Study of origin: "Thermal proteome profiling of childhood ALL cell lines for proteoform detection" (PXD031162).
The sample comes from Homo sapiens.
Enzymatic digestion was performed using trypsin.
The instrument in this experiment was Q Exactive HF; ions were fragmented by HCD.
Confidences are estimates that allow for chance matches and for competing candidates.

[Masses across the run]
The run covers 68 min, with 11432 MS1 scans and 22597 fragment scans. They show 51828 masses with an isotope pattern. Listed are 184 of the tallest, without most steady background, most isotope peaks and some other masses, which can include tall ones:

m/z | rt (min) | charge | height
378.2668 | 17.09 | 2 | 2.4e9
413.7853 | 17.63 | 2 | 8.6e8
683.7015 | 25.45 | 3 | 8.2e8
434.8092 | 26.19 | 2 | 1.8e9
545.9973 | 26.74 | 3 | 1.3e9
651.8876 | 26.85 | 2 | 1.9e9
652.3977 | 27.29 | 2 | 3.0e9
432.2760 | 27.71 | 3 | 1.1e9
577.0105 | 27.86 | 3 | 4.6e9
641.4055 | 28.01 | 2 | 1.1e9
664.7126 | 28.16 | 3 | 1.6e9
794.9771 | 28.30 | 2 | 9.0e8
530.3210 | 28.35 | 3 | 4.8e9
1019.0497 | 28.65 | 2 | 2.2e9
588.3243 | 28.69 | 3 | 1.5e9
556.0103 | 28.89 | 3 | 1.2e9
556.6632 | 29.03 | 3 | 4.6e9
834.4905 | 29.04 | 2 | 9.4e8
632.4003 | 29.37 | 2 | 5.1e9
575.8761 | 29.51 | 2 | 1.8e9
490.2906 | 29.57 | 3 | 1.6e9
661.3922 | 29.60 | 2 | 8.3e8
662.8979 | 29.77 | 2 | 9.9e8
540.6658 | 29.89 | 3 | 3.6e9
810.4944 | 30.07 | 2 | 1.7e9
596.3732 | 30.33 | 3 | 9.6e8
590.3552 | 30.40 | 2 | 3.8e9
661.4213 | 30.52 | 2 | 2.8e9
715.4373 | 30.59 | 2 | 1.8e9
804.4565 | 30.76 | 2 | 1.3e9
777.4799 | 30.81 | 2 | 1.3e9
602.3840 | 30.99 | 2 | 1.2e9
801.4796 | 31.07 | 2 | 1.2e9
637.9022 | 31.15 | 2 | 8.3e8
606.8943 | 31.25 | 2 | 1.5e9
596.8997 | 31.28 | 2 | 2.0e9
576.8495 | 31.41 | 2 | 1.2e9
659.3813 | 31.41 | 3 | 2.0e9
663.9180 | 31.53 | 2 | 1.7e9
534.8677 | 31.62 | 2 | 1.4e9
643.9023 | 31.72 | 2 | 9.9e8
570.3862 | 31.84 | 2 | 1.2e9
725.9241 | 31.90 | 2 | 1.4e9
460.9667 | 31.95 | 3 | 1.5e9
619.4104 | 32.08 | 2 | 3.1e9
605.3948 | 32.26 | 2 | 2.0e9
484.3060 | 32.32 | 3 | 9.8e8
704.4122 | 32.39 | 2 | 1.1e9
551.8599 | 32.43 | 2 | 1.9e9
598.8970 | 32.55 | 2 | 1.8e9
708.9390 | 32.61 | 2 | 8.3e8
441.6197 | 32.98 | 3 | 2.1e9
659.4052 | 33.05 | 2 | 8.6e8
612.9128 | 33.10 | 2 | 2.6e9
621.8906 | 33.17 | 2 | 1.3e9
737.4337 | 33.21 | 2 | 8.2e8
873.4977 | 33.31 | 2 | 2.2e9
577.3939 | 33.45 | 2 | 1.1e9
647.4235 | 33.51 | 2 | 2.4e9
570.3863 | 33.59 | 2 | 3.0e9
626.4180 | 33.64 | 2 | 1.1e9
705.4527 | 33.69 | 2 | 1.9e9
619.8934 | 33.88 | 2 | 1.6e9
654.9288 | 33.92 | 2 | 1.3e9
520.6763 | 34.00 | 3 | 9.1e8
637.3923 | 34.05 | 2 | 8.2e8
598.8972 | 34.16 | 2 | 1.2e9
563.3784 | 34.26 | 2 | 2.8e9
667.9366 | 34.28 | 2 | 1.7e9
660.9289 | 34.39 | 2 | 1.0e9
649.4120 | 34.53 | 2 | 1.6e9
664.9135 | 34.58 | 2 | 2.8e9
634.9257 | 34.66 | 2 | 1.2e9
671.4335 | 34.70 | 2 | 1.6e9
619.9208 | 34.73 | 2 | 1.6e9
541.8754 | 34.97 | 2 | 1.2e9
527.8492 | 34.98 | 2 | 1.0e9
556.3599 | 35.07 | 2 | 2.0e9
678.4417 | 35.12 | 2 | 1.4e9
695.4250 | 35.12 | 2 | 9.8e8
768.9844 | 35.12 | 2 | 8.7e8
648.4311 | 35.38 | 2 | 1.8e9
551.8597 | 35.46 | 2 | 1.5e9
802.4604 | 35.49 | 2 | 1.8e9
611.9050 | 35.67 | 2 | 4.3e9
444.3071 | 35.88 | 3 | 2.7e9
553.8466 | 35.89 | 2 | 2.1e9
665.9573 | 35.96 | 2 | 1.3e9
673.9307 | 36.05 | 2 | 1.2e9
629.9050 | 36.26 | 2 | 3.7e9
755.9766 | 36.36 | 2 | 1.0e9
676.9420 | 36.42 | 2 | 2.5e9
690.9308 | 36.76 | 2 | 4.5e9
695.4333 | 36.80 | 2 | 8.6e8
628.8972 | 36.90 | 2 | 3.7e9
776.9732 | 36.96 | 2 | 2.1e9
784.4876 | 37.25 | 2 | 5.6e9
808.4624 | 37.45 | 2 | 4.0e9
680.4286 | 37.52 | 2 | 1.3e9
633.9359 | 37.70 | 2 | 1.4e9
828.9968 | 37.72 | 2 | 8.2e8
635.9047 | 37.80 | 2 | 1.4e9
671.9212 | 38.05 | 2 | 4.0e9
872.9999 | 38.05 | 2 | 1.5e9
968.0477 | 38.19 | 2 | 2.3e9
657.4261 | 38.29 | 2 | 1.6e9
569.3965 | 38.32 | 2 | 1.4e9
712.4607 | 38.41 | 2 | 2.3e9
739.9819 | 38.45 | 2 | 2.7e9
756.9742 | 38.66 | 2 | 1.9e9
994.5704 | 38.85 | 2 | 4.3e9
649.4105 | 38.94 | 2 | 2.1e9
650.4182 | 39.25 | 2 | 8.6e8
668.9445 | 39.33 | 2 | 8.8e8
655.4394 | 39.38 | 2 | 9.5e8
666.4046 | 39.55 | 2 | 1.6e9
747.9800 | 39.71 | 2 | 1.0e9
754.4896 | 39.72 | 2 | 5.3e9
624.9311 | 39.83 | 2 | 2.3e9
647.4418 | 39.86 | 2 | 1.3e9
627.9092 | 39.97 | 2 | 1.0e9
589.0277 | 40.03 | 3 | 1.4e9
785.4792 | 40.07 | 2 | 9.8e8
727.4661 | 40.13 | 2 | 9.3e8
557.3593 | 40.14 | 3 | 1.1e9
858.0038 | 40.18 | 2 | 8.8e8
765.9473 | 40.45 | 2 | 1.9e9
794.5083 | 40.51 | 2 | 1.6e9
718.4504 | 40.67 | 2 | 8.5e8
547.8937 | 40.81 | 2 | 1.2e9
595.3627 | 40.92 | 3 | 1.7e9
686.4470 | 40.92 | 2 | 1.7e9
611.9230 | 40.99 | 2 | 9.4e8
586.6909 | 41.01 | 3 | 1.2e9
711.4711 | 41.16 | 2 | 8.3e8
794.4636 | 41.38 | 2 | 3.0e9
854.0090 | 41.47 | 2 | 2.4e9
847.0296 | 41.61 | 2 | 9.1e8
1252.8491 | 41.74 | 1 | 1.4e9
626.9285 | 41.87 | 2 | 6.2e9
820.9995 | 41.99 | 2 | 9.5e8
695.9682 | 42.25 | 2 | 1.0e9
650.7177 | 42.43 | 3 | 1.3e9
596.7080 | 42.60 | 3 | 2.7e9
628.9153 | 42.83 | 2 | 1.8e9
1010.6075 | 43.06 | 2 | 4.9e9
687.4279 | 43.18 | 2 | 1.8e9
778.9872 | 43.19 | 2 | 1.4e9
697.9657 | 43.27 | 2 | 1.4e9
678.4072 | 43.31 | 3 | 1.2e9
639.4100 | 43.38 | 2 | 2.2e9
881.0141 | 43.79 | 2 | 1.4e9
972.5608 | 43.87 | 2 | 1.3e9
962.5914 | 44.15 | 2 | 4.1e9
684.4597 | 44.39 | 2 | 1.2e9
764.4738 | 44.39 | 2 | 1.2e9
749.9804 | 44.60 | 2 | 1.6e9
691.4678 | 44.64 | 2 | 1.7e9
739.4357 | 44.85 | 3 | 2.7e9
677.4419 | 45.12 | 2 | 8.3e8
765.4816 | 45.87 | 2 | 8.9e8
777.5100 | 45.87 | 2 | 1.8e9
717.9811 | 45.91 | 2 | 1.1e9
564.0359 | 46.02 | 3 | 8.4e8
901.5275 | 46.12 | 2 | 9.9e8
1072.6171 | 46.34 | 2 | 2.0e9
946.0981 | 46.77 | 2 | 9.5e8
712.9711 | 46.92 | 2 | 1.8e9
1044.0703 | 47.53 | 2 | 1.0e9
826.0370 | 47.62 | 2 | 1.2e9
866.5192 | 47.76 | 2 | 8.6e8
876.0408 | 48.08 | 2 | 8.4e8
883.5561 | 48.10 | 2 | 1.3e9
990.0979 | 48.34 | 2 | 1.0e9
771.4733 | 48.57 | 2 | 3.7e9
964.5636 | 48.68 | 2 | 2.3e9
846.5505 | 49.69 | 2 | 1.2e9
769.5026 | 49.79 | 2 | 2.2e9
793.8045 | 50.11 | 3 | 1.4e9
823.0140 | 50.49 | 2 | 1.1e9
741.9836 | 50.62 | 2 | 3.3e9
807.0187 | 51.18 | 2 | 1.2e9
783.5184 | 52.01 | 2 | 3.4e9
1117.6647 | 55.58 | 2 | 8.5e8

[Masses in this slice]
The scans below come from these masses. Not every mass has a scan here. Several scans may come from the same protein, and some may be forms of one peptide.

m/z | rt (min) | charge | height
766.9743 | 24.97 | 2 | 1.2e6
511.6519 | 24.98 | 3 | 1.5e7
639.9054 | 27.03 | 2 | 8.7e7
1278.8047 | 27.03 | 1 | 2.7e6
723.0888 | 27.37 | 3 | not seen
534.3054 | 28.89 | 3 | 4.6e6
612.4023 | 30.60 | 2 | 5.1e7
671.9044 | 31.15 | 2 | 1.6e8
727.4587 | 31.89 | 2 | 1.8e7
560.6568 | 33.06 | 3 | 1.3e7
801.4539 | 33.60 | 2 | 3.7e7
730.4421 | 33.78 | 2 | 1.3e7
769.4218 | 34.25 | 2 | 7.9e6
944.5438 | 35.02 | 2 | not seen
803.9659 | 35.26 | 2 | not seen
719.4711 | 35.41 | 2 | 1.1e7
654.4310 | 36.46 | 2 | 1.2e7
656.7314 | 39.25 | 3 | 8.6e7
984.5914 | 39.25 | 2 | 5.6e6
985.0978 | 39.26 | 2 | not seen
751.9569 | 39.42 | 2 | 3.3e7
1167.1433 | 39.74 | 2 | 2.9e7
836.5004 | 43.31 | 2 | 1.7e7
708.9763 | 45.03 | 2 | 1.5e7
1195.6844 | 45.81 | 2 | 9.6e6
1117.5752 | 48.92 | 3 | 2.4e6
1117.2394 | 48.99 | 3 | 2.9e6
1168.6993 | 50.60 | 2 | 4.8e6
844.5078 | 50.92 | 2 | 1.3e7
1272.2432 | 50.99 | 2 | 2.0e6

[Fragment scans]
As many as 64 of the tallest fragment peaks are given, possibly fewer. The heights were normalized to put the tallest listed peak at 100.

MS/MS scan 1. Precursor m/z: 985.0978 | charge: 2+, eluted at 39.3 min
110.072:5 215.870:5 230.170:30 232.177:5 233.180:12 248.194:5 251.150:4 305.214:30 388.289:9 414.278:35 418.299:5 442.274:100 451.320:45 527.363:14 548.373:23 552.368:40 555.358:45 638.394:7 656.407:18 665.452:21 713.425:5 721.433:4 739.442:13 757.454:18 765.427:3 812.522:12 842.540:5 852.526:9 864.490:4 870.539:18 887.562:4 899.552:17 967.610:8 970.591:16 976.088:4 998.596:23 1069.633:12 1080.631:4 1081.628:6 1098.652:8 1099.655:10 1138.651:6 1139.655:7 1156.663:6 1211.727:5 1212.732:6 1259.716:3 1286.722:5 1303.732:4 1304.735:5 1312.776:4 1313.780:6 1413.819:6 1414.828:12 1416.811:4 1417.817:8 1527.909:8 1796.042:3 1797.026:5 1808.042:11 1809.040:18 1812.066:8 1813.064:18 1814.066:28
Peaks accounted for:
ion	m/z
b1	442.274
b2	555.358
y1	451.320
y2	552.368
a1	414.278
whole tag	305.214
b6	998.596
y3	665.452
b3	656.407
b5	870.539
b4	757.454
y5	899.552
y6	970.591
a2	527.363
b4-H2O	739.442
y10 isotope	1414.828
y4	812.522
b7	1069.633
y7 isotope	1099.655
b5-H2O	852.526
y7	1098.652
b10 isotope	1417.817
b8-H2O isotope	1139.655
b3-H2O	638.394
y9 isotope	1313.780
y10	1413.819
b8	1156.663
y8 isotope	1212.732
y7-NH3	1081.628
b8-H2O	1138.651
immonium H	110.072
a5	842.540
b9 isotope	1304.735
y8	1211.727
b10	1416.811
y9	1312.776
p-NH3²⁺	976.088
b9	1303.732
y7-H2O	1080.631
ID: (tmtpro)-HITTLQASFLTK(tmtpro) picked at isotope +1 - near certain

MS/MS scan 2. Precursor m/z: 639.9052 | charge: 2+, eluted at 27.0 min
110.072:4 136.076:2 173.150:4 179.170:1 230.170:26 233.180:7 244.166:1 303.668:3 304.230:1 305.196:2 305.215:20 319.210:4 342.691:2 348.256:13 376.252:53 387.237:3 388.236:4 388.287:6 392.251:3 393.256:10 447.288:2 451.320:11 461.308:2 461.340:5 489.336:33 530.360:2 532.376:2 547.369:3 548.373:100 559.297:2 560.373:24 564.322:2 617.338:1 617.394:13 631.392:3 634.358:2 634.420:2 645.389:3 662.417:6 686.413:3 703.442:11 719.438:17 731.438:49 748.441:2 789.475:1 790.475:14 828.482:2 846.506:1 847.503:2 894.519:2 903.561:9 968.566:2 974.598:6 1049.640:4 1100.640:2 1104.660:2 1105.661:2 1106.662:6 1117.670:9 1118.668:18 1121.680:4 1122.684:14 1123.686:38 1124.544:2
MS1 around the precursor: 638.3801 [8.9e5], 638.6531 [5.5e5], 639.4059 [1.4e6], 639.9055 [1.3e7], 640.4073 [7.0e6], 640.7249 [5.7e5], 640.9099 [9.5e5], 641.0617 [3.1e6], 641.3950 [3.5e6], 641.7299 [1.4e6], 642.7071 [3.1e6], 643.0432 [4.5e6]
Peaks accounted for:
ion	m/z
y2	548.373
b1	376.252
b5	731.438
b2	489.336
b3	560.373
whole tag	305.215
y4	719.438
y5	790.475
a1	348.256
b4	617.394
y1	451.320
a5	703.442
y6	903.561
y3	662.417
a2	461.340
p-NH3²⁺	631.392
y3-NH3	645.389
a3	532.376
y2-H2O	530.360
ID: (tmtpro)-ALAGNPK(tmtpro) - near certain

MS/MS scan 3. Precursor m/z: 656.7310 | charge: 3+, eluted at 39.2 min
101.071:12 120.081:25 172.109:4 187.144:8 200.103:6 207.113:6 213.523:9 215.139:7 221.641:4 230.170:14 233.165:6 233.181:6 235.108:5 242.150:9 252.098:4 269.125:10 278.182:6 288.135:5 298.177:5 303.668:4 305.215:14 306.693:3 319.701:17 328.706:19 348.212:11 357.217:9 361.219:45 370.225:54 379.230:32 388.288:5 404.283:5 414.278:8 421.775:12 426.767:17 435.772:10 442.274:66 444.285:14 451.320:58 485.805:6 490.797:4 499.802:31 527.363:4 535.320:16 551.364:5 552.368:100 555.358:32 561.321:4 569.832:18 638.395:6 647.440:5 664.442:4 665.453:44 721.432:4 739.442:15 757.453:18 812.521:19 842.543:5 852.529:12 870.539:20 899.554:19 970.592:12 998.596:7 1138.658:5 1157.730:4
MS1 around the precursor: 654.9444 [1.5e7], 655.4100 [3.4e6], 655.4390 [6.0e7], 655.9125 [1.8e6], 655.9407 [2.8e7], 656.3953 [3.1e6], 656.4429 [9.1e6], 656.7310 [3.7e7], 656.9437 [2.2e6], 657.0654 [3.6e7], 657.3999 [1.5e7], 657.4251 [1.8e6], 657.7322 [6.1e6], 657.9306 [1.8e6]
Peaks accounted for:
ion	m/z
y2	552.368
b1	442.274
y1	451.320
b4-H2O²⁺	370.225
y3	665.453
b4²⁺	379.230
b2	555.358
b6²⁺	499.802
immonium F	120.081
b5	870.539
y4	812.521
b3²⁺	328.706
y5	899.554
b8-H2O²⁺	569.832
b4	757.453
b3-H2O²⁺	319.701
b5-H2O²⁺	426.767
b7²⁺	535.320
b4-H2O	739.442
whole tag	305.215
y6	970.592
b5-H2O	852.529
immonium Q	101.071
b5²⁺	435.772
int(LQ)	242.150
int(IT-CO)	187.144
a1	414.278
int(IT)	215.139
b6	998.596
int(SF-CO)	207.113
int(QA)	200.103
b2²⁺	278.182
b3-H2O	638.395
y3-H2O	647.440
b8-H2O	1138.658
int(SF)	235.108
a5	842.543
a2	527.363
b1²⁺	221.641
int(QA-CO)	172.109
b6-H2O²⁺	490.797
ID: (tmtpro)-HITTLQASFLTK(tmtpro) - near certain

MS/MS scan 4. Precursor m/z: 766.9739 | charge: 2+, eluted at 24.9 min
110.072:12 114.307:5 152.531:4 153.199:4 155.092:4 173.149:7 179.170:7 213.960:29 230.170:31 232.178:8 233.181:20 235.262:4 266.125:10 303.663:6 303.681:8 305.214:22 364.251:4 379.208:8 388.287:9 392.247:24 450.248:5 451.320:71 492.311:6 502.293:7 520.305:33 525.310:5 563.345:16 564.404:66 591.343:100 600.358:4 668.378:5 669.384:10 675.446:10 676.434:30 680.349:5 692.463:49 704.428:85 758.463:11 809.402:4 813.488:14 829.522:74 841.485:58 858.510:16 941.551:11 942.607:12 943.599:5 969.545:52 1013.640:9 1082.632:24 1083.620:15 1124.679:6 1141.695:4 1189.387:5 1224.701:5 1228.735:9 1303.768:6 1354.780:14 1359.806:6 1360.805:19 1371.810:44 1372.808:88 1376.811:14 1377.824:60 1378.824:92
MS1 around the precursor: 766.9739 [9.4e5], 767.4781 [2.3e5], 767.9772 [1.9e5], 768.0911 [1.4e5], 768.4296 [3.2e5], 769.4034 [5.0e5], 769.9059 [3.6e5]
Peaks accounted for:
ion	m/z
b3	591.343
b4	704.428
y4	829.522
y1	451.320
y2	564.404
b5	841.485
b6	969.545
y3	692.463
b2	520.305
a4	676.434
b7	1082.632
b1	392.247
whole tag	305.214
a3	563.345
a5	813.488
immonium H	110.072
y5	942.607
a6	941.551
p-NH3²⁺	758.463
int(HQ)	266.125
y6	1013.640
int(IHQ)	379.208
b2-H2O	502.293
y7-NH3	1124.679
a2	492.311
int(QAIH)	450.248
y7	1141.695
a1	364.251
ID: (tmtpro)-SQAIHQLK(tmtpro) - near certain

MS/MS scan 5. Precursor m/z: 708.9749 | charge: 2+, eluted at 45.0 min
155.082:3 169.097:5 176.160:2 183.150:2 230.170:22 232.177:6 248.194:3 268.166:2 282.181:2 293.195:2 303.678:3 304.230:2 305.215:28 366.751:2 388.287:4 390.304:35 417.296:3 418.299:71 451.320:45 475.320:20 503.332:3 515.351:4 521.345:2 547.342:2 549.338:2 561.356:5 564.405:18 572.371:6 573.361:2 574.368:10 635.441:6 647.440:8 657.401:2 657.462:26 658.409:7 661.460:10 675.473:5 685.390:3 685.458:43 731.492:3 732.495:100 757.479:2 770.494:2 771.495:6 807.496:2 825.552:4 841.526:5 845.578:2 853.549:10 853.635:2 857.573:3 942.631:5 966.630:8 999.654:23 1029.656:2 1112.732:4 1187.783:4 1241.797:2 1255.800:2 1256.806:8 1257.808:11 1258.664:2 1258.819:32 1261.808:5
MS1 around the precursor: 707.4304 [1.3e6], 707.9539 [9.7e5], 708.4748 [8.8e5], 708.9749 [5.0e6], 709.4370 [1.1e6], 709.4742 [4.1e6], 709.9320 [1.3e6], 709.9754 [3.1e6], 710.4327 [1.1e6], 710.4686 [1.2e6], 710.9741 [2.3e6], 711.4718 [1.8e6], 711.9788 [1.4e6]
Peaks accounted for:
ion	m/z
y4	732.495
b1	418.299
y1	451.320
b4	685.458
a1	390.304
whole tag	305.215
a4	657.462
y7	999.654
b2	475.320
y2	564.405
b6	853.549
b7	966.630
b3	572.371
y3	635.441
y6	942.631
int(PA)	169.097
a6	825.552
int(GP)	155.082
int(IPA)	282.181
y5	845.578
y4²⁺	366.751
int(GPI)	268.166
ID: (tmtpro)-IGPIPAIK(tmtpro) - near certain

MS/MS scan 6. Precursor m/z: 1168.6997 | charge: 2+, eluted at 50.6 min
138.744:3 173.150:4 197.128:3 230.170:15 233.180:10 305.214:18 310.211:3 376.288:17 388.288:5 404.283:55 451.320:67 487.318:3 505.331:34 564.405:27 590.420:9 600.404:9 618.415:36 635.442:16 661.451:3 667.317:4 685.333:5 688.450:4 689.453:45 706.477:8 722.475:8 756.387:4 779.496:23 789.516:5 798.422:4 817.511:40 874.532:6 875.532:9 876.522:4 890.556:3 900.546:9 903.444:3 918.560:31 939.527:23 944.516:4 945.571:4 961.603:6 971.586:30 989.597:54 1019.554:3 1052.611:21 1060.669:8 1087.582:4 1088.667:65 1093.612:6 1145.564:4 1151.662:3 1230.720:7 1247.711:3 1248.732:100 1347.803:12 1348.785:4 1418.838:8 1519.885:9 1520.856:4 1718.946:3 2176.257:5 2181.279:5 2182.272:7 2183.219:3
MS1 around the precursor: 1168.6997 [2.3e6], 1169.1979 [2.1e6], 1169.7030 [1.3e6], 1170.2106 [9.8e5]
Peaks accounted for:
ion	m/z
y9	1248.732
y1	451.320
b8	1088.667
b1	404.283
b7	989.597
b4	689.453
b5	817.511
b3	618.415
b2	505.331
b6	918.560
b7-H2O	971.586
y2	564.405
y6	939.527
y5	779.496
y7	1052.611
whole tag	305.214
a1	376.288
y3	635.442
y10	1347.803
b6-H2O	900.546
y12	1519.885
b3-H2O	600.404
a3	590.420
y4	722.475
y11	1418.838
a8	1060.669
y9-H2O	1230.720
a7	961.603
a5	789.516
int(PVL)	310.211
b2-H2O	487.318
int(VP)	197.128
ID: (tmtpro)-VTLAQTAVPVLC(cam)GSALK(tmtpro) - near certain

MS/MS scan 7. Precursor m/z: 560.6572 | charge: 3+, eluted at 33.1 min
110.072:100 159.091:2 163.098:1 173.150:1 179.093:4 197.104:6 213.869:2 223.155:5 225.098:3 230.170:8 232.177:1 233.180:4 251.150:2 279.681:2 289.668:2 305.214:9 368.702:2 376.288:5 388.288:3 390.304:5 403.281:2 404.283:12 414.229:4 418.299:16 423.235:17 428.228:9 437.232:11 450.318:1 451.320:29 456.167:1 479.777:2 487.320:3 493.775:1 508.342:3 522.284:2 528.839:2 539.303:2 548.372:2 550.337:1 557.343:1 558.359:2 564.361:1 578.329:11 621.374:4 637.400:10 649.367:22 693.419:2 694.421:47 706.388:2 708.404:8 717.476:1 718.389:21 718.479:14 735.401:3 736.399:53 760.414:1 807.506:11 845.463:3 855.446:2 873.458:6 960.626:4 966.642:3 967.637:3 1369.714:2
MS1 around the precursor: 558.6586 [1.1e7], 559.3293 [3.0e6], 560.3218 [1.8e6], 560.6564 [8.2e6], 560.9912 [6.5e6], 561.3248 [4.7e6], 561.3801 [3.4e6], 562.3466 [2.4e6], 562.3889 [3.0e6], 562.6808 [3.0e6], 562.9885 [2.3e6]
Peaks accounted for:
ion	m/z
immonium H	110.072
b4	736.399
y3	694.421
y1	451.320
b3	649.367
b4-H2O	718.389
b1	418.299
y4	807.506
b5²⁺	437.232
b2	578.329
y2	637.400
whole tag	305.214
b5-H2O²⁺	428.228
a4	708.404
int(SH-CO)	197.104
b5	873.458
int(HI-CO)	223.155
a1	390.304
a3	621.374
a5	845.463
int(SH)	225.098
b7²⁺	522.284
immonium W	159.091
int(HI)	251.150
b5-H2O	855.446
b6²⁺	493.775
a2	550.337
int(C(cam)ASH)	456.167
ID: (tmtpro)-IC(cam)ASHIGWK(tmtpro) - near certain

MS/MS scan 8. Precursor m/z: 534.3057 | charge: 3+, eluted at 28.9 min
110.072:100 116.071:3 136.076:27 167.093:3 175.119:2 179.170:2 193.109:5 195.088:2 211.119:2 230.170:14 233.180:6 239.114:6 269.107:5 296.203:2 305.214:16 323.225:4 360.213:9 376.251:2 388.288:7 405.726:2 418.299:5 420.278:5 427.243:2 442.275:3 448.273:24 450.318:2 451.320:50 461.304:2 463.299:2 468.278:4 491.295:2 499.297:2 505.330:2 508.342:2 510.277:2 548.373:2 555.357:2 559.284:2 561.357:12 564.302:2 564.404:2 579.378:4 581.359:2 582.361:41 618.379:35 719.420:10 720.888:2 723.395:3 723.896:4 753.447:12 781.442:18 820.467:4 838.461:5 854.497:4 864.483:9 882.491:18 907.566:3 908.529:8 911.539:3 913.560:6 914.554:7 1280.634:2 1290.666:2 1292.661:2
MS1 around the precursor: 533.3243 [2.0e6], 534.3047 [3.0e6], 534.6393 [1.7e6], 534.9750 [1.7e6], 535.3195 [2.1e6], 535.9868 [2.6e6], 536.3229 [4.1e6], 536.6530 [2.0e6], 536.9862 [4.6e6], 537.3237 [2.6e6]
Peaks accounted for:
ion	m/z
immonium H	110.072
y1	451.320
y2	582.361
b3	618.379
immonium Y	136.076
b1	448.273
b4	781.442
b5	882.491
whole tag	305.214
b2	561.357
a4	753.447
y3	719.420
y3²⁺	360.213
b5-H2O	864.483
int(TH)	239.114
a1	420.278
int(HM)	269.107
y4	820.467
a5	854.497
b6²⁺	510.277
int(TH-CO)	211.119
ID: (tmtpro)-E(me)IGYTHMK(tmtpro) - very likely

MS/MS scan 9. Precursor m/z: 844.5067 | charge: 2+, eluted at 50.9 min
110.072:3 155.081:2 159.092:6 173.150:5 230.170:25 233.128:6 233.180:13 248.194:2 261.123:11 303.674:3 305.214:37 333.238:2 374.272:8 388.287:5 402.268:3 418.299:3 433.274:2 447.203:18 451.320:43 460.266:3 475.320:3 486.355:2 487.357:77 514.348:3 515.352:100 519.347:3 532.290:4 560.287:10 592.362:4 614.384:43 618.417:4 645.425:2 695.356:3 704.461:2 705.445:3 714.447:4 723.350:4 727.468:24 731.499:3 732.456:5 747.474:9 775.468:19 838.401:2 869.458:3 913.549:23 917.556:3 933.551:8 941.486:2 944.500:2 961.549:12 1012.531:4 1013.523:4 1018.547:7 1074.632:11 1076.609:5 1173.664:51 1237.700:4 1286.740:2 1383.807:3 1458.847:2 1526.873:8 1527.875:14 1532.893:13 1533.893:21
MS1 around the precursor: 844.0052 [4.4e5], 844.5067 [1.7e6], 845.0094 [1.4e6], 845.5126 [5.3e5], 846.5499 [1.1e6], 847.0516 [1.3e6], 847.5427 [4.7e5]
Peaks accounted for:
ion	m/z
b2	515.352
a2	487.357
y6	1173.664
y1	451.320
y2	614.384
whole tag	305.214
y3	727.468
y4	913.549
b4	775.468
int(PYW)	447.203
b5	961.549
b6	1074.632
int(PY)	261.123
int(IPYW)	560.287
a4	747.474
a1	374.272
a5	933.551
immonium W	159.092
int(PY-CO)	233.128
y5	1076.609
int(PYWLY)	723.350
b7	1237.700
b1	402.268
y7	1286.740
ID: (tmtpro)-PIPYWLYK(tmtpro) - near certain

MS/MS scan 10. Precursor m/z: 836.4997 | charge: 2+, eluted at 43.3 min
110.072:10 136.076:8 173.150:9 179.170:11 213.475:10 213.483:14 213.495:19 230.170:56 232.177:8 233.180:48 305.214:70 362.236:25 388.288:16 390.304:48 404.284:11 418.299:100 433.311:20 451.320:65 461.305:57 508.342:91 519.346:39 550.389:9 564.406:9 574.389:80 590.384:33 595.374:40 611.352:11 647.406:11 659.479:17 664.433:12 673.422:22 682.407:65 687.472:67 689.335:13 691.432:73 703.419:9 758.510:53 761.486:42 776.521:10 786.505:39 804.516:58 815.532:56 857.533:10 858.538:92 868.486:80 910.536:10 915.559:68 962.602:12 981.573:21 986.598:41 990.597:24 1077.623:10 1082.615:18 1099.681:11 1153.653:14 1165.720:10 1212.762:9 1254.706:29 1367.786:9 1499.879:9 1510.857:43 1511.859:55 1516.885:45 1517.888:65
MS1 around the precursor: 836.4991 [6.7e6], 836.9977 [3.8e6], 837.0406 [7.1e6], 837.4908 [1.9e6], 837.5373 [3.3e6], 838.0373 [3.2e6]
Peaks accounted for:
ion	m/z
b1	418.299
y2	508.342
y5	868.486
b4	691.432
whole tag	305.214
y1	451.320
y4	682.407
b5	804.516
a1	390.304
y3	595.374
b5-H2O	786.505
b2	519.346
b3	590.384
y9	1254.706
b6	990.597
b4-H2O	673.422
y6	981.573
y1-H2O	433.311
y7	1082.615
y8	1153.653
a6	962.602
a5	776.521
b7	1077.623
ID: (tmtpro)-ITATIWSSGK(tmtpro) - near certain

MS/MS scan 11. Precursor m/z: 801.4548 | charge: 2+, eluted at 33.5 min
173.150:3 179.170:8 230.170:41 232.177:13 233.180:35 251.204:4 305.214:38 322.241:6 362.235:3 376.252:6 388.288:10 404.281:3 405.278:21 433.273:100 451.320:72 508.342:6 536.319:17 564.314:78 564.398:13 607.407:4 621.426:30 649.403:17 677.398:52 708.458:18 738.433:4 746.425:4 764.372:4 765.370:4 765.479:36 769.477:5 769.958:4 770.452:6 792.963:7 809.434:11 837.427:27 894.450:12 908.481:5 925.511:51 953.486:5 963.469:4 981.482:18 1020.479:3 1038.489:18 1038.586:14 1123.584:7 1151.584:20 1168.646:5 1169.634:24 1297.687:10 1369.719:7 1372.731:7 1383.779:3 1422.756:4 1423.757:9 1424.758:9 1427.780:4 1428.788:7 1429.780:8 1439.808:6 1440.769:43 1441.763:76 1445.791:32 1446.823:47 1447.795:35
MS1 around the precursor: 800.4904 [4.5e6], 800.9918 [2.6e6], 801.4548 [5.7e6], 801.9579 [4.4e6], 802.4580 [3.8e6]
Peaks accounted for:
ion	m/z
b1	433.273
b2	564.314
y1	451.320
b3	677.398
y6	925.511
whole tag	305.214
y5	765.479
y3	621.426
b4	837.427
y8	1169.634
a1	405.278
b8	1151.584
b6	981.482
y4	708.458
a3	649.403
a2	536.319
y7	1038.586
b5	894.450
a4	809.434
a6	953.486
y6-NH3	908.481
b6-H2O	963.469
ID: (tmtpro)-QMIC(cam)GSGLK(tmtpro) - near certain

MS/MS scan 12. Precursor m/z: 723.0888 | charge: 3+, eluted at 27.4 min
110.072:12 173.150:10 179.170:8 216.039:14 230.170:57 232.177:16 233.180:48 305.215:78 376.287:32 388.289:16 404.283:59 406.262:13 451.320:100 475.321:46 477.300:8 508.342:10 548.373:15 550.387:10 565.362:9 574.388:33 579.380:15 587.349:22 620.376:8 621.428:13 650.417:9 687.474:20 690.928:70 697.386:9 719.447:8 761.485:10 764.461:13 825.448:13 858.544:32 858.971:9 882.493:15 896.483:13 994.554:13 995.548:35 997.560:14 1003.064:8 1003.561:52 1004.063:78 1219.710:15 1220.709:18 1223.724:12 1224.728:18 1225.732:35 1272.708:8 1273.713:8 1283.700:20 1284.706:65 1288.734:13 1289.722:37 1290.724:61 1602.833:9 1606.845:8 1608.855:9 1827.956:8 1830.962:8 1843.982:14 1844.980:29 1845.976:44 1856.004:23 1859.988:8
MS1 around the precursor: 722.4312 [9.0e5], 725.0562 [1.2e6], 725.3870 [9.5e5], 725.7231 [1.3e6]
Peaks accounted for:
ion	m/z
y1	451.320
whole tag	305.215
b1	404.283
b2	475.321
b3	574.388
a1	376.287
b4	687.474
y2	579.380
y6	994.554
y4	764.461
y3	650.417
ID: (tmtpro)-VAVLSQNRTENAQK(tmtpro) picked at isotope +1 - toss-up; else (tmtpro)-VAVLSQN(deam)RTENAQK(tmtpro) - long shot; else (tmtpro)-VAVLSQ(deam)NRTENAQK(tmtpro) - long shot

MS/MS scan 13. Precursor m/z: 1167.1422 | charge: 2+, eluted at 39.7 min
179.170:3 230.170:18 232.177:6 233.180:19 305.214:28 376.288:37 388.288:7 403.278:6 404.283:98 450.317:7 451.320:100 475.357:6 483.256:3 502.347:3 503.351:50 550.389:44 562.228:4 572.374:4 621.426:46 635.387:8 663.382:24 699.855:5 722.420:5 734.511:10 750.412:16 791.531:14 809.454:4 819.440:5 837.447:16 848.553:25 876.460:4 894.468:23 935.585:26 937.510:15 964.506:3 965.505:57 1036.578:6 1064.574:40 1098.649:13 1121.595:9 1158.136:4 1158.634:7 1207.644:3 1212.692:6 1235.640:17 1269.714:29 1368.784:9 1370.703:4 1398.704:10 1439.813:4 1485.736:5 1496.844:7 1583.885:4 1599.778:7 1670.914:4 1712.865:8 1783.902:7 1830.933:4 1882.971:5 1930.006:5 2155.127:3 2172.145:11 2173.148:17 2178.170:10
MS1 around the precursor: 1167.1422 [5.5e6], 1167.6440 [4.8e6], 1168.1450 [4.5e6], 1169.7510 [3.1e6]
Peaks accounted for:
ion	m/z
y1	451.320
b1	404.283
b7	965.505
b2	503.351
y3	621.426
y2	550.389
b8	1064.574
a1	376.288
y10	1269.714
whole tag	305.214
y7	935.585
y6	848.553
b3	663.382
b6	894.468
b10	1235.640
b4	750.412
b5	837.447
a7	937.510
y5	791.531
y8	1098.649
y4	734.511
b11	1398.704
b9	1121.595
y11	1368.784
a3	635.387
b15	1712.865
p-NH3²⁺	1158.634
b16	1783.902
b14	1599.778
y13	1496.844
a2	475.357
a8	1036.578
y9	1212.692
y17	1930.006
a4	722.420
b12	1485.736
b5-H2O	819.440
b17	1882.971
y16	1830.933
b6-H2O	876.460
a11	1370.703
a5	809.454
y14	1583.885
p-H2O²⁺	1158.136
y15	1670.914
y12	1439.813
a10	1207.644
ID: (tmtpro)-VVC(cam)SSGAVGNYSGGLAVK(tmtpro) - near certain

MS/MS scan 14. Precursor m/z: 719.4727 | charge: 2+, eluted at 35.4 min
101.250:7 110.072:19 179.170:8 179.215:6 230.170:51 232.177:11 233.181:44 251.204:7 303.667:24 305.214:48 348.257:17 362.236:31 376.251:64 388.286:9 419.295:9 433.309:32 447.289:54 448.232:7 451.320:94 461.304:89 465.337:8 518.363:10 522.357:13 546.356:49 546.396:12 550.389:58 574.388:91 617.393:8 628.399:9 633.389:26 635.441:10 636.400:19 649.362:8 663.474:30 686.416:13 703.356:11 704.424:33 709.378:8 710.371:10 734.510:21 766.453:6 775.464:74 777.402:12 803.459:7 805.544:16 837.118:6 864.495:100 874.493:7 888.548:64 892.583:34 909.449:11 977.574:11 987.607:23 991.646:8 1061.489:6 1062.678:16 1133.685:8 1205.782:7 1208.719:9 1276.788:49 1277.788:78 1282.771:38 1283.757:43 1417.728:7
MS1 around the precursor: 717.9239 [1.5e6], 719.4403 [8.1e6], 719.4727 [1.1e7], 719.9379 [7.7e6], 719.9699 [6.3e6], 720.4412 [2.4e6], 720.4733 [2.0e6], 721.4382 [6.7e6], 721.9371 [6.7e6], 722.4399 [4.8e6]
Peaks accounted for:
ion	m/z
y1	451.320
b6	775.464
b1	376.251
b7	888.548
y2	550.389
b2	447.289
b3	546.356
whole tag	305.214
y6	892.583
b5	704.424
y1-H2O	433.309
y3	663.474
b4	633.389
b8	987.607
y4	734.510
a1	348.257
y5	805.544
y8	1062.678
b5-H2O	686.416
a3	518.363
a2	419.295
y7	991.646
ID: (tmtpro)-AAVSAAIVK(tmtpro) - very likely

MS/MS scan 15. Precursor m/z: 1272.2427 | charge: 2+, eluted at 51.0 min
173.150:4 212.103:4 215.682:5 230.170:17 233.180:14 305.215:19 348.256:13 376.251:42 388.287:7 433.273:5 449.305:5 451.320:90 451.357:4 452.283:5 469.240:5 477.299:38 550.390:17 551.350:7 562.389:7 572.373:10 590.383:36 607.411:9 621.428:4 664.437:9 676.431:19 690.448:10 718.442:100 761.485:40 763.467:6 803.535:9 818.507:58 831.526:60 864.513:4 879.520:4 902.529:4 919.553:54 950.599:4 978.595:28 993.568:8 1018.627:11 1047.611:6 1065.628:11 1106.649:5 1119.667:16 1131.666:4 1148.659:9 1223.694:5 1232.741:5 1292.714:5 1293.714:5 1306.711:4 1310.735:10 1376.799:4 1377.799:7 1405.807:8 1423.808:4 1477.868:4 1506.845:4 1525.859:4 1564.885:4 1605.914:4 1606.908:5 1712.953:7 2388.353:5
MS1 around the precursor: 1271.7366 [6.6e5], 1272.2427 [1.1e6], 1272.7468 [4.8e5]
Peaks accounted for:
ion	m/z
b4	718.442
y1	451.320
b5	831.526
y5	818.507
y6	919.553
b1	376.251
y4	761.485
b2	477.299
b3	590.383
b6	978.595
whole tag	305.215
y2	550.390
y8	1119.667
a1	348.256
b7	1065.628
y7	1018.627
b3-H2O	572.373
a4	690.448
b10	1310.735
b8-H2O	1148.659
a5	803.535
y3	664.437
b11-H2O	1405.807
y11 isotope	1377.799
a3	562.389
b7-H2O	1047.611
a2	449.305
b13-NH3	1606.908
b10-H2O isotope	1293.714
b9	1223.694
b10-H2O	1292.714
y13	1564.885
b11	1423.808
b12-H2O	1506.845
y11	1376.799
b13-H2O	1605.914
y6-NH3	902.529
a6	950.599
y12	1477.868
int(PN)	212.103
ID: (tmtpro)-ATLQIFSTGSITVTGPNVK(tmtpro) picked at isotope +1 - near certain

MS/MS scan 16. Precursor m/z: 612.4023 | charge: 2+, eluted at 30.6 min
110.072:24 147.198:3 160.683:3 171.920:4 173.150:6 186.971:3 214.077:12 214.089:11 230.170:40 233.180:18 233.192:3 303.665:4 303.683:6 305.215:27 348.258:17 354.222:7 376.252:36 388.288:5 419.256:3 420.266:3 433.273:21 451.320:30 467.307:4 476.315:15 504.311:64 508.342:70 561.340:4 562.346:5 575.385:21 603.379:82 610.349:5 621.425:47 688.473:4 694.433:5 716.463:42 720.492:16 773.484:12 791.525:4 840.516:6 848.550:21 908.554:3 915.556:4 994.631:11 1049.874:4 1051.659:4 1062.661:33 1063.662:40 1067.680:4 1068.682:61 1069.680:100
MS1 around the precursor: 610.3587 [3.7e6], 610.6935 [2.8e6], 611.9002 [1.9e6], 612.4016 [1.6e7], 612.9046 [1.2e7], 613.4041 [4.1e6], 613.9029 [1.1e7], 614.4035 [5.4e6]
Peaks accounted for:
ion	m/z
b4	603.379
y2	508.342
b3	504.311
y3	621.425
b5	716.463
b1	376.252
y1	451.320
whole tag	305.215
b2	433.273
a4	575.385
y6	848.550
a1	348.258
y4	720.492
a3	476.315
b6	773.484
y5	791.525
ID: (tmtpro)-AGAVIGK(tmtpro) - near certain

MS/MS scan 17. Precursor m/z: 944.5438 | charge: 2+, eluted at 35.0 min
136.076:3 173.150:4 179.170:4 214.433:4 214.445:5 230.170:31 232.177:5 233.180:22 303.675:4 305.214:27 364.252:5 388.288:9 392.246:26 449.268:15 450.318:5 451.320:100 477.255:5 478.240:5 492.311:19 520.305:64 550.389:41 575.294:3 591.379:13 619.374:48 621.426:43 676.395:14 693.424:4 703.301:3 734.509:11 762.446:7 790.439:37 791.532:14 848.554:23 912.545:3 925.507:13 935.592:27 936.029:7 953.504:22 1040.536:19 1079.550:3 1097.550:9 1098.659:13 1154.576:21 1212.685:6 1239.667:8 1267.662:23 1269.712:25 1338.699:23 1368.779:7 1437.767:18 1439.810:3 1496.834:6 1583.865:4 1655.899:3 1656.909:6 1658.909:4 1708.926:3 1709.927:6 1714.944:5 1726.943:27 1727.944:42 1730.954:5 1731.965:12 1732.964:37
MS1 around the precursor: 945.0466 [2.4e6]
Against scan 13, the neutral mass is about 445.20 Da lighter. Recurring here: that scan's y6, y7, y8, y9, y10, y11, y12 and y13. Shifted by that mass: that scan's b5 to 392.246 (b1 here), b6 to 449.268 (b2 here), b7 to 520.305 (b3 here), b8 to 619.374 (b4 here), b9 to 676.395 (b5 here).
Peaks accounted for:
ion	m/z
y1	451.320
b3	520.305
b4	619.374
y3	621.426
y2	550.389
b6	790.439
y7	935.592
whole tag	305.214
b1	392.246
y10	1269.712
b11	1267.662
y6	848.554
b12	1338.699
b7	953.504
b10	1154.576
a3	492.311
b8	1040.536
b13	1437.767
b2	449.268
b5	676.395
y5	791.532
y8	1098.659
a7	925.507
a4	591.379
y4	734.509
b9	1097.550
a11	1239.667
y11	1368.779
a6	762.446
p-NH3²⁺	936.029
y9	1212.685
y13	1496.834
a1	364.252
immonium Y	136.076
b9-H2O	1079.550
y12	1439.810
ID: (tmtpro)-SGAVGNYSGGLAVK(tmtpro) - near certain

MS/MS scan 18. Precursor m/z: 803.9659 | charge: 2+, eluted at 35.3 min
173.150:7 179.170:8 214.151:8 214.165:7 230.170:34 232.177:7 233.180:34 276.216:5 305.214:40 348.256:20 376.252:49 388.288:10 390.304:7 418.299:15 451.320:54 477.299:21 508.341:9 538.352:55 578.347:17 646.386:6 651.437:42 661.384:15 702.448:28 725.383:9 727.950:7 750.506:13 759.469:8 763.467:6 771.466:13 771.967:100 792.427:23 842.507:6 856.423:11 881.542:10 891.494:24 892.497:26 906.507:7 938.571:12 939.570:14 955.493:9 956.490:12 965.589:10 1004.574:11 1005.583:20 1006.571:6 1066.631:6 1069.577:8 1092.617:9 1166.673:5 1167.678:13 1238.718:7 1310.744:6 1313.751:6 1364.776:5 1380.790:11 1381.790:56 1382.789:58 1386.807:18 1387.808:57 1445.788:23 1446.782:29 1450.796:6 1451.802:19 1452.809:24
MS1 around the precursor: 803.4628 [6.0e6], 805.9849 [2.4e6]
Peaks accounted for:
ion	m/z
p-CH4SO²⁺ isotope	771.967
y2	538.352
y1	451.320
b1	376.252
y3	651.437
whole tag	305.214
b6-CH4SO isotope	892.497
b6-CH4SO	891.494
b5-CH4SO	792.427
b2	477.299
b7-CH4SO isotope	1005.583
a1	348.256
b3	578.347
b4-CH4SO	661.384
y4	750.506
p-CH4SO²⁺	771.466
y8-CH4SO isotope	1167.678
b6 isotope	956.490
b5	856.423
b7-CH4SO	1004.574
y5	881.542
b6	955.493
b4	725.383
y8-CH4SO	1166.673
ID: (tmtpro)-ATTM(ox)MVLSK(tmtpro) picked at isotope +1 - near certain

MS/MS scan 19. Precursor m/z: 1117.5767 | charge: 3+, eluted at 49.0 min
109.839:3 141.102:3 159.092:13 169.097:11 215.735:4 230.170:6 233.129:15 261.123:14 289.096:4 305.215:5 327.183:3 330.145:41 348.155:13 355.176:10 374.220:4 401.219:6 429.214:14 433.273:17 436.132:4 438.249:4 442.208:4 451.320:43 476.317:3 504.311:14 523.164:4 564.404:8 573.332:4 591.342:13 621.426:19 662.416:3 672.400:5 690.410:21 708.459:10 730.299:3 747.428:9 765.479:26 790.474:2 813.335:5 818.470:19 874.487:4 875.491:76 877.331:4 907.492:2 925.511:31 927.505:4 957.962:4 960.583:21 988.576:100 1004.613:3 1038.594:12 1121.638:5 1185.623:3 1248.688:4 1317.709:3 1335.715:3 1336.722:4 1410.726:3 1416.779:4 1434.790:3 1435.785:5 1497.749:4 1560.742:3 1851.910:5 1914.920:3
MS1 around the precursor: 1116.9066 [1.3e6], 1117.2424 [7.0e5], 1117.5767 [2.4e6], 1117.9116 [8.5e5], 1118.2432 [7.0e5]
Peaks accounted for:
ion	m/z
b8	988.576
b7	875.491
y1	451.320
int(PYS-H2O)	330.145
y6	925.511
y5	765.479
b4	690.410
a8	960.583
y3	621.426
b6	818.470
b1	433.273
int(PY-CO)	233.129
b2	504.311
int(PY)	261.123
int(PYS)	348.155
b3	591.342
immonium W	159.092
y7	1038.594
int(PA)	169.097
y4	708.459
int(PAW)	355.176
b5	747.428
y2	564.404
b4-H2O	672.400
whole tag	305.215
y8-CH4SO	1121.638
b12 isotope	1435.785
int(PAWS)	442.208
int(SC(cam)QM(ox))	523.164
b12-H2O	1416.779
b10	1248.688
int(C(cam)Q)	289.096
int(C(cam)QM(ox))	436.132
b11 isotope	1336.722
y14²⁺	957.962
b3-H2O	573.332
a4	662.416
b11	1335.715
y11	1560.742
b12	1434.790
b11-H2O	1317.709
a2	476.317
int(PAWSC(cam)Q)	730.299
y8	1185.623
y14	1914.920
int(PA-CO)	141.102
y6-H2O	907.492
a6	790.474
ID: (tmtpro)-QASVGAGIPYSVPAWSC(cam)QM(ox)IC(cam)GSGLK(tmtpro) picked at isotope +2 - near certain

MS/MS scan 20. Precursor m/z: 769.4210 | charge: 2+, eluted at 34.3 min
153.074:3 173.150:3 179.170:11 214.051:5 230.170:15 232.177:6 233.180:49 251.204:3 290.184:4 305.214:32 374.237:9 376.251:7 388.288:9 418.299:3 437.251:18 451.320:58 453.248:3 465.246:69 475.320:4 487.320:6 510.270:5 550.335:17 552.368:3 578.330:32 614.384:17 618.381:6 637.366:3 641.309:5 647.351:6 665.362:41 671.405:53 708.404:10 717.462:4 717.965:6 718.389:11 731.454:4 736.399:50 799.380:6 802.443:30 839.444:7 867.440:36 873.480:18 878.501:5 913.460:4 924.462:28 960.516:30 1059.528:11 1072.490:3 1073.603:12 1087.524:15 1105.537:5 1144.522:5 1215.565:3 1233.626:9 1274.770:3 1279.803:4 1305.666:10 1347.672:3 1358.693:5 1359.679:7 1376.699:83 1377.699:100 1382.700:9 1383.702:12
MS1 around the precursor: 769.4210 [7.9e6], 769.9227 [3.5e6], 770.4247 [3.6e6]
Peaks accounted for:
ion	m/z
b1	465.246
y1	451.320
y3	671.405
b4	736.399
b3	665.362
b5	867.440
whole tag	305.214
b2	578.330
y6	960.516
y4	802.443
b6	924.462
y5	873.480
y2	614.384
a2	550.335
b7	1087.524
y7	1073.603
b4-H2O	718.389
a7	1059.528
a4	708.404
a5	839.444
b3-H2O	647.351
a3	637.366
ID: (tmtpro)-C(cam)ISAMGYK(tmtpro) - near certain

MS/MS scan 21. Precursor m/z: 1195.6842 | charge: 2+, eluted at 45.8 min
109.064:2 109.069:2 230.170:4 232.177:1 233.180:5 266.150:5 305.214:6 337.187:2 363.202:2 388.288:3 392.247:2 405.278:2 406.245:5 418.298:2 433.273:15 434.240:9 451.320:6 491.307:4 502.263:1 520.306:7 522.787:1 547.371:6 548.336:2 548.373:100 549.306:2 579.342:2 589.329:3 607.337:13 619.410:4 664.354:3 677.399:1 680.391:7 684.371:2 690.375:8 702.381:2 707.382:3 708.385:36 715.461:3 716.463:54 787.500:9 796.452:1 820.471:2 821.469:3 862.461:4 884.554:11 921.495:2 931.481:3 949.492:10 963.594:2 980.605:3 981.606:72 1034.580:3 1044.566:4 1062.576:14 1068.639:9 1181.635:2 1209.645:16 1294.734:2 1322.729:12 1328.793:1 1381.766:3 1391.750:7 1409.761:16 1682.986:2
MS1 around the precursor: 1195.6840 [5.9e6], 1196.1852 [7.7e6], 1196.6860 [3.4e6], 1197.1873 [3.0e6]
Peaks accounted for:
ion	m/z
y2	548.373
y7	981.606
y4	716.463
b4	708.385
b11	1409.761
b9	1209.645
b1	433.273
b8	1062.576
b3	607.337
b10	1322.729
y6	884.554
b7	949.492
y5	787.500
int(PPAPA)	434.240
y8	1068.639
b4-H2O	690.375
a4	680.391
b2	520.306
b11-H2O	1391.750
whole tag	305.214
y1	451.320
int(PPA)	266.150
y3	619.410
b8-H2O	1044.566
b6	862.461
a11	1381.766
a8	1034.580
b3-H2O	589.329
b7-H2O	931.481
a1	405.278
a3	579.342
int(PPAP)	363.202
int(PAPA)	337.187
a10	1294.734
a7	921.495
y14	1682.986
y10	1328.793
int(PGSLF)	502.263
ID: (tmtpro)-QSSTPGSLFLSPPAPAPK(tmtpro) - near certain

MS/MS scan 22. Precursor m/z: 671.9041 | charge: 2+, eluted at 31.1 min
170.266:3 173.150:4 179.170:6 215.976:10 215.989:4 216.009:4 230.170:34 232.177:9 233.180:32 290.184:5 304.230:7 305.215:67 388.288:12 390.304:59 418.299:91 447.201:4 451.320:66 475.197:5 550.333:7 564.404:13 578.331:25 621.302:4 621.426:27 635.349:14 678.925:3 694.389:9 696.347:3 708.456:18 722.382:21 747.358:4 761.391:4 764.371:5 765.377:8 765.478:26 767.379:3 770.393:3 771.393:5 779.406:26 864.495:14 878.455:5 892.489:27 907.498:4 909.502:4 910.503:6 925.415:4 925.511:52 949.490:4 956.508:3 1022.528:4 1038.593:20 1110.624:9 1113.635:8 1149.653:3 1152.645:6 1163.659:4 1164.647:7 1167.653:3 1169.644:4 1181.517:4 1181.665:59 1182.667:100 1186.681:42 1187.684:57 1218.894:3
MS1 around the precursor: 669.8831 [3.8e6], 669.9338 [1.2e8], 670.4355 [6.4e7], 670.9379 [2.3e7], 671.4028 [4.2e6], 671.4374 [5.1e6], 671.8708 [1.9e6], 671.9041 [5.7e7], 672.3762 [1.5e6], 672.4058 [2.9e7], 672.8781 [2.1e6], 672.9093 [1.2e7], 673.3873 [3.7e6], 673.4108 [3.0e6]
Against scan 11, this peptide measures about 259.10 Da lighter. The peaks in common include scan 11's y1, y3, y4, y5 and y6. Shifted by that mass: scan 11's b3 to 418.299 (b1 here), b4 to 578.331 (b2 here), b5 to 635.349 (b3 here), b6 to 722.382 (b4 here), b8 to 892.489 (b6 here).
Peaks accounted for:
ion	m/z
b1	418.299
whole tag	305.215
y1	451.320
a1	390.304
y6	925.511
b6	892.489
y3	621.426
y5	765.478
b5	779.406
b2	578.331
b4	722.382
y4	708.456
a6	864.495
b3	635.349
y2	564.404
a4	694.389
a2	550.333
y6-H2O	907.498
b5-H2O	761.391
ID: (tmtpro)-IC(cam)GSGLK(tmtpro) - near certain

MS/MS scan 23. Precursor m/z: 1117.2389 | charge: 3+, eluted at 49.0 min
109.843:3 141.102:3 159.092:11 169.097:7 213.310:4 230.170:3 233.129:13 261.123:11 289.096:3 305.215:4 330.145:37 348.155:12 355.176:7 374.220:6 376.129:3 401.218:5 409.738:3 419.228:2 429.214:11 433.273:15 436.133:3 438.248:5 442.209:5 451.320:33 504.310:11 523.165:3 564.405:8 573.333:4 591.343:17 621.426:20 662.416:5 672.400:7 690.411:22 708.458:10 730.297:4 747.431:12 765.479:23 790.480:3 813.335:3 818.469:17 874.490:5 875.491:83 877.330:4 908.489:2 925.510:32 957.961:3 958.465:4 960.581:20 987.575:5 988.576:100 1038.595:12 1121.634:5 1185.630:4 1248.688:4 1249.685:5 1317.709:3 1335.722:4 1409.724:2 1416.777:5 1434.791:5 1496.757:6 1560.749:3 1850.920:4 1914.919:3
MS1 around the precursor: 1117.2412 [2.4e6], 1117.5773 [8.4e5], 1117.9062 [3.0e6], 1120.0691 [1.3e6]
Peaks accounted for:
ion	m/z
b8	988.576
b7	875.491
int(PYS-H2O)	330.145
y1	451.320
y6	925.510
y5	765.479
b4	690.411
a8	960.581
y3	621.426
b6	818.469
b3	591.343
b1	433.273
int(PY-CO)	233.129
int(PYS)	348.155
y7	1038.595
b5	747.431
immonium W	159.092
int(PY)	261.123
b2	504.310
y4	708.458
y2	564.405
int(PA)	169.097
int(PAW)	355.176
b4-H2O	672.400
y11-CH4SO	1496.757
b12-H2O	1416.777
y8-CH4SO	1121.634
b12	1434.791
int(PAWS)	442.209
a4	662.416
y9-CH4SO	1249.685
y8	1185.630
b10	1248.688
whole tag	305.215
int(PAWSC(cam)Q)	730.297
b11	1335.722
y14²⁺ isotope	958.465
y14-CH4SO	1850.920
b3-H2O	573.333
int(C(cam)Q)	289.096
int(SC(cam)QM(ox))	523.165
int(C(cam)QM(ox))	436.133
b11-H2O	1317.709
y14²⁺	957.961
y14	1914.919
y11	1560.749
int(SC(cam)Q)	376.129
int(PA-CO)	141.102
a6	790.480
y6-NH3	908.489
y10-CH4SO	1409.724
ID: (tmtpro)-QASVGAGIPYSVPAWSC(cam)QM(ox)IC(cam)GSGLK(tmtpro) picked at isotope +1 - near certain

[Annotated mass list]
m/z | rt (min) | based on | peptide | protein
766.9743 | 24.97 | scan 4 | (tmtpro)-SQAIHQLK(tmtpro) | KARS1
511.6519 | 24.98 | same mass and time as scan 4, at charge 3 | (tmtpro)-SQAIHQLK(tmtpro) | KARS1
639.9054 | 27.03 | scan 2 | (tmtpro)-ALAGNPK(tmtpro) | MGMT (or a close relative)
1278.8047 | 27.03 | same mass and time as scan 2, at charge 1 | (tmtpro)-ALAGNPK(tmtpro) | MGMT (or a close relative)
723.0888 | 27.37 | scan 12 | (tmtpro)-VAVLSQNRTENAQK(tmtpro) picked at isotope +1 (uncertain) | ACAT2
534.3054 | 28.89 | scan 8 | (tmtpro)-E(me)IGYTHMK(tmtpro) | RFC2
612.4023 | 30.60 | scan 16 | (tmtpro)-AGAVIGK(tmtpro) | HNRNPK (or a close relative)
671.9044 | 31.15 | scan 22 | (tmtpro)-IC(cam)GSGLK(tmtpro) | ACAT2
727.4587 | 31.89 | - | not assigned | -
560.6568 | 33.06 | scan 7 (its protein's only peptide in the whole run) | (tmtpro)-IC(cam)ASHIGWK(tmtpro) | CRBN (rests on one peptide)
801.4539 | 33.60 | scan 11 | (tmtpro)-QMIC(cam)GSGLK(tmtpro) | ACAT2
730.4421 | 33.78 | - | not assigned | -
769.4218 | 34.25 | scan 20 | (tmtpro)-C(cam)ISAMGYK(tmtpro) | LPXN
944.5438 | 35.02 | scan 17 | (tmtpro)-SGAVGNYSGGLAVK(tmtpro) | MGMT
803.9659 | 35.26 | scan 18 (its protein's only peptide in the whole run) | (tmtpro)-ATTM(ox)MVLSK(tmtpro) picked at isotope +1 | NARS2 (rests on one peptide)
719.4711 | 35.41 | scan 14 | (tmtpro)-AAVSAAIVK(tmtpro) | ACAT2
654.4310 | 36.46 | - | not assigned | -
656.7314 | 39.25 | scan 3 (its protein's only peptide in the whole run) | (tmtpro)-HITTLQASFLTK(tmtpro) | RAB21 (rests on one peptide)
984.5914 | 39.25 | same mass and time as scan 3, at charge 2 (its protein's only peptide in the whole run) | (tmtpro)-HITTLQASFLTK(tmtpro) | RAB21 (rests on one peptide)
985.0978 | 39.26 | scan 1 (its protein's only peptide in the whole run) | (tmtpro)-HITTLQASFLTK(tmtpro) picked at isotope +1 | RAB21 (rests on one peptide)
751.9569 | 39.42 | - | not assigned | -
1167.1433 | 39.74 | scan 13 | (tmtpro)-VVC(cam)SSGAVGNYSGGLAVK(tmtpro) | MGMT
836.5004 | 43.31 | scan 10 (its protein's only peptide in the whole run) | (tmtpro)-ITATIWSSGK(tmtpro) | TBPL1 (rests on one peptide)
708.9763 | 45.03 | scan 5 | (tmtpro)-IGPIPAIK(tmtpro) | ACAT2
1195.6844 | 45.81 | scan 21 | (tmtpro)-QSSTPGSLFLSPPAPAPK(tmtpro) | WNK1
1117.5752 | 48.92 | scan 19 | (tmtpro)-QASVGAGIPYSVPAWSC(cam)QM(ox)IC(cam)GSGLK(tmtpro) picked at isotope +2 | ACAT2
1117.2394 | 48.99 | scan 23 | (tmtpro)-QASVGAGIPYSVPAWSC(cam)QM(ox)IC(cam)GSGLK(tmtpro) picked at isotope +1 | ACAT2
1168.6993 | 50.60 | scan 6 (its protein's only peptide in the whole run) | (tmtpro)-VTLAQTAVPVLC(cam)GSALK(tmtpro) | GFM2 (rests on one peptide)
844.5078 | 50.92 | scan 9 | (tmtpro)-PIPYWLYK(tmtpro) | SF3A3
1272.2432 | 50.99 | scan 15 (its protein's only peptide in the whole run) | (tmtpro)-ATLQIFSTGSITVTGPNVK(tmtpro) picked at isotope +1 | TBPL1 (rests on one peptide)

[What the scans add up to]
- Scans 2, 13 and 17: 3 peptides of Methylated-DNA--protein-cysteine methyltransferase (MGMT, P16455). These scans cover residues 119-125 and 148-165 of its 207 residues. 1 of the peptides could also come from a close relative.
- Scans 5, 11, 12, 14, 19, 22 and 23: 6 peptides of Acetyl-CoA acetyltransferase, cytosolic (ACAT2, Q9BWD1). These scans cover residues 72-97, 181-194, 295-302 and 325-333 of its 397 residues.
- Scans 10 and 15: 2 peptides of TATA box-binding protein-like 1 (TBPL1, P62380). These scans cover residues 56-65 and 147-165 of its 186 residues.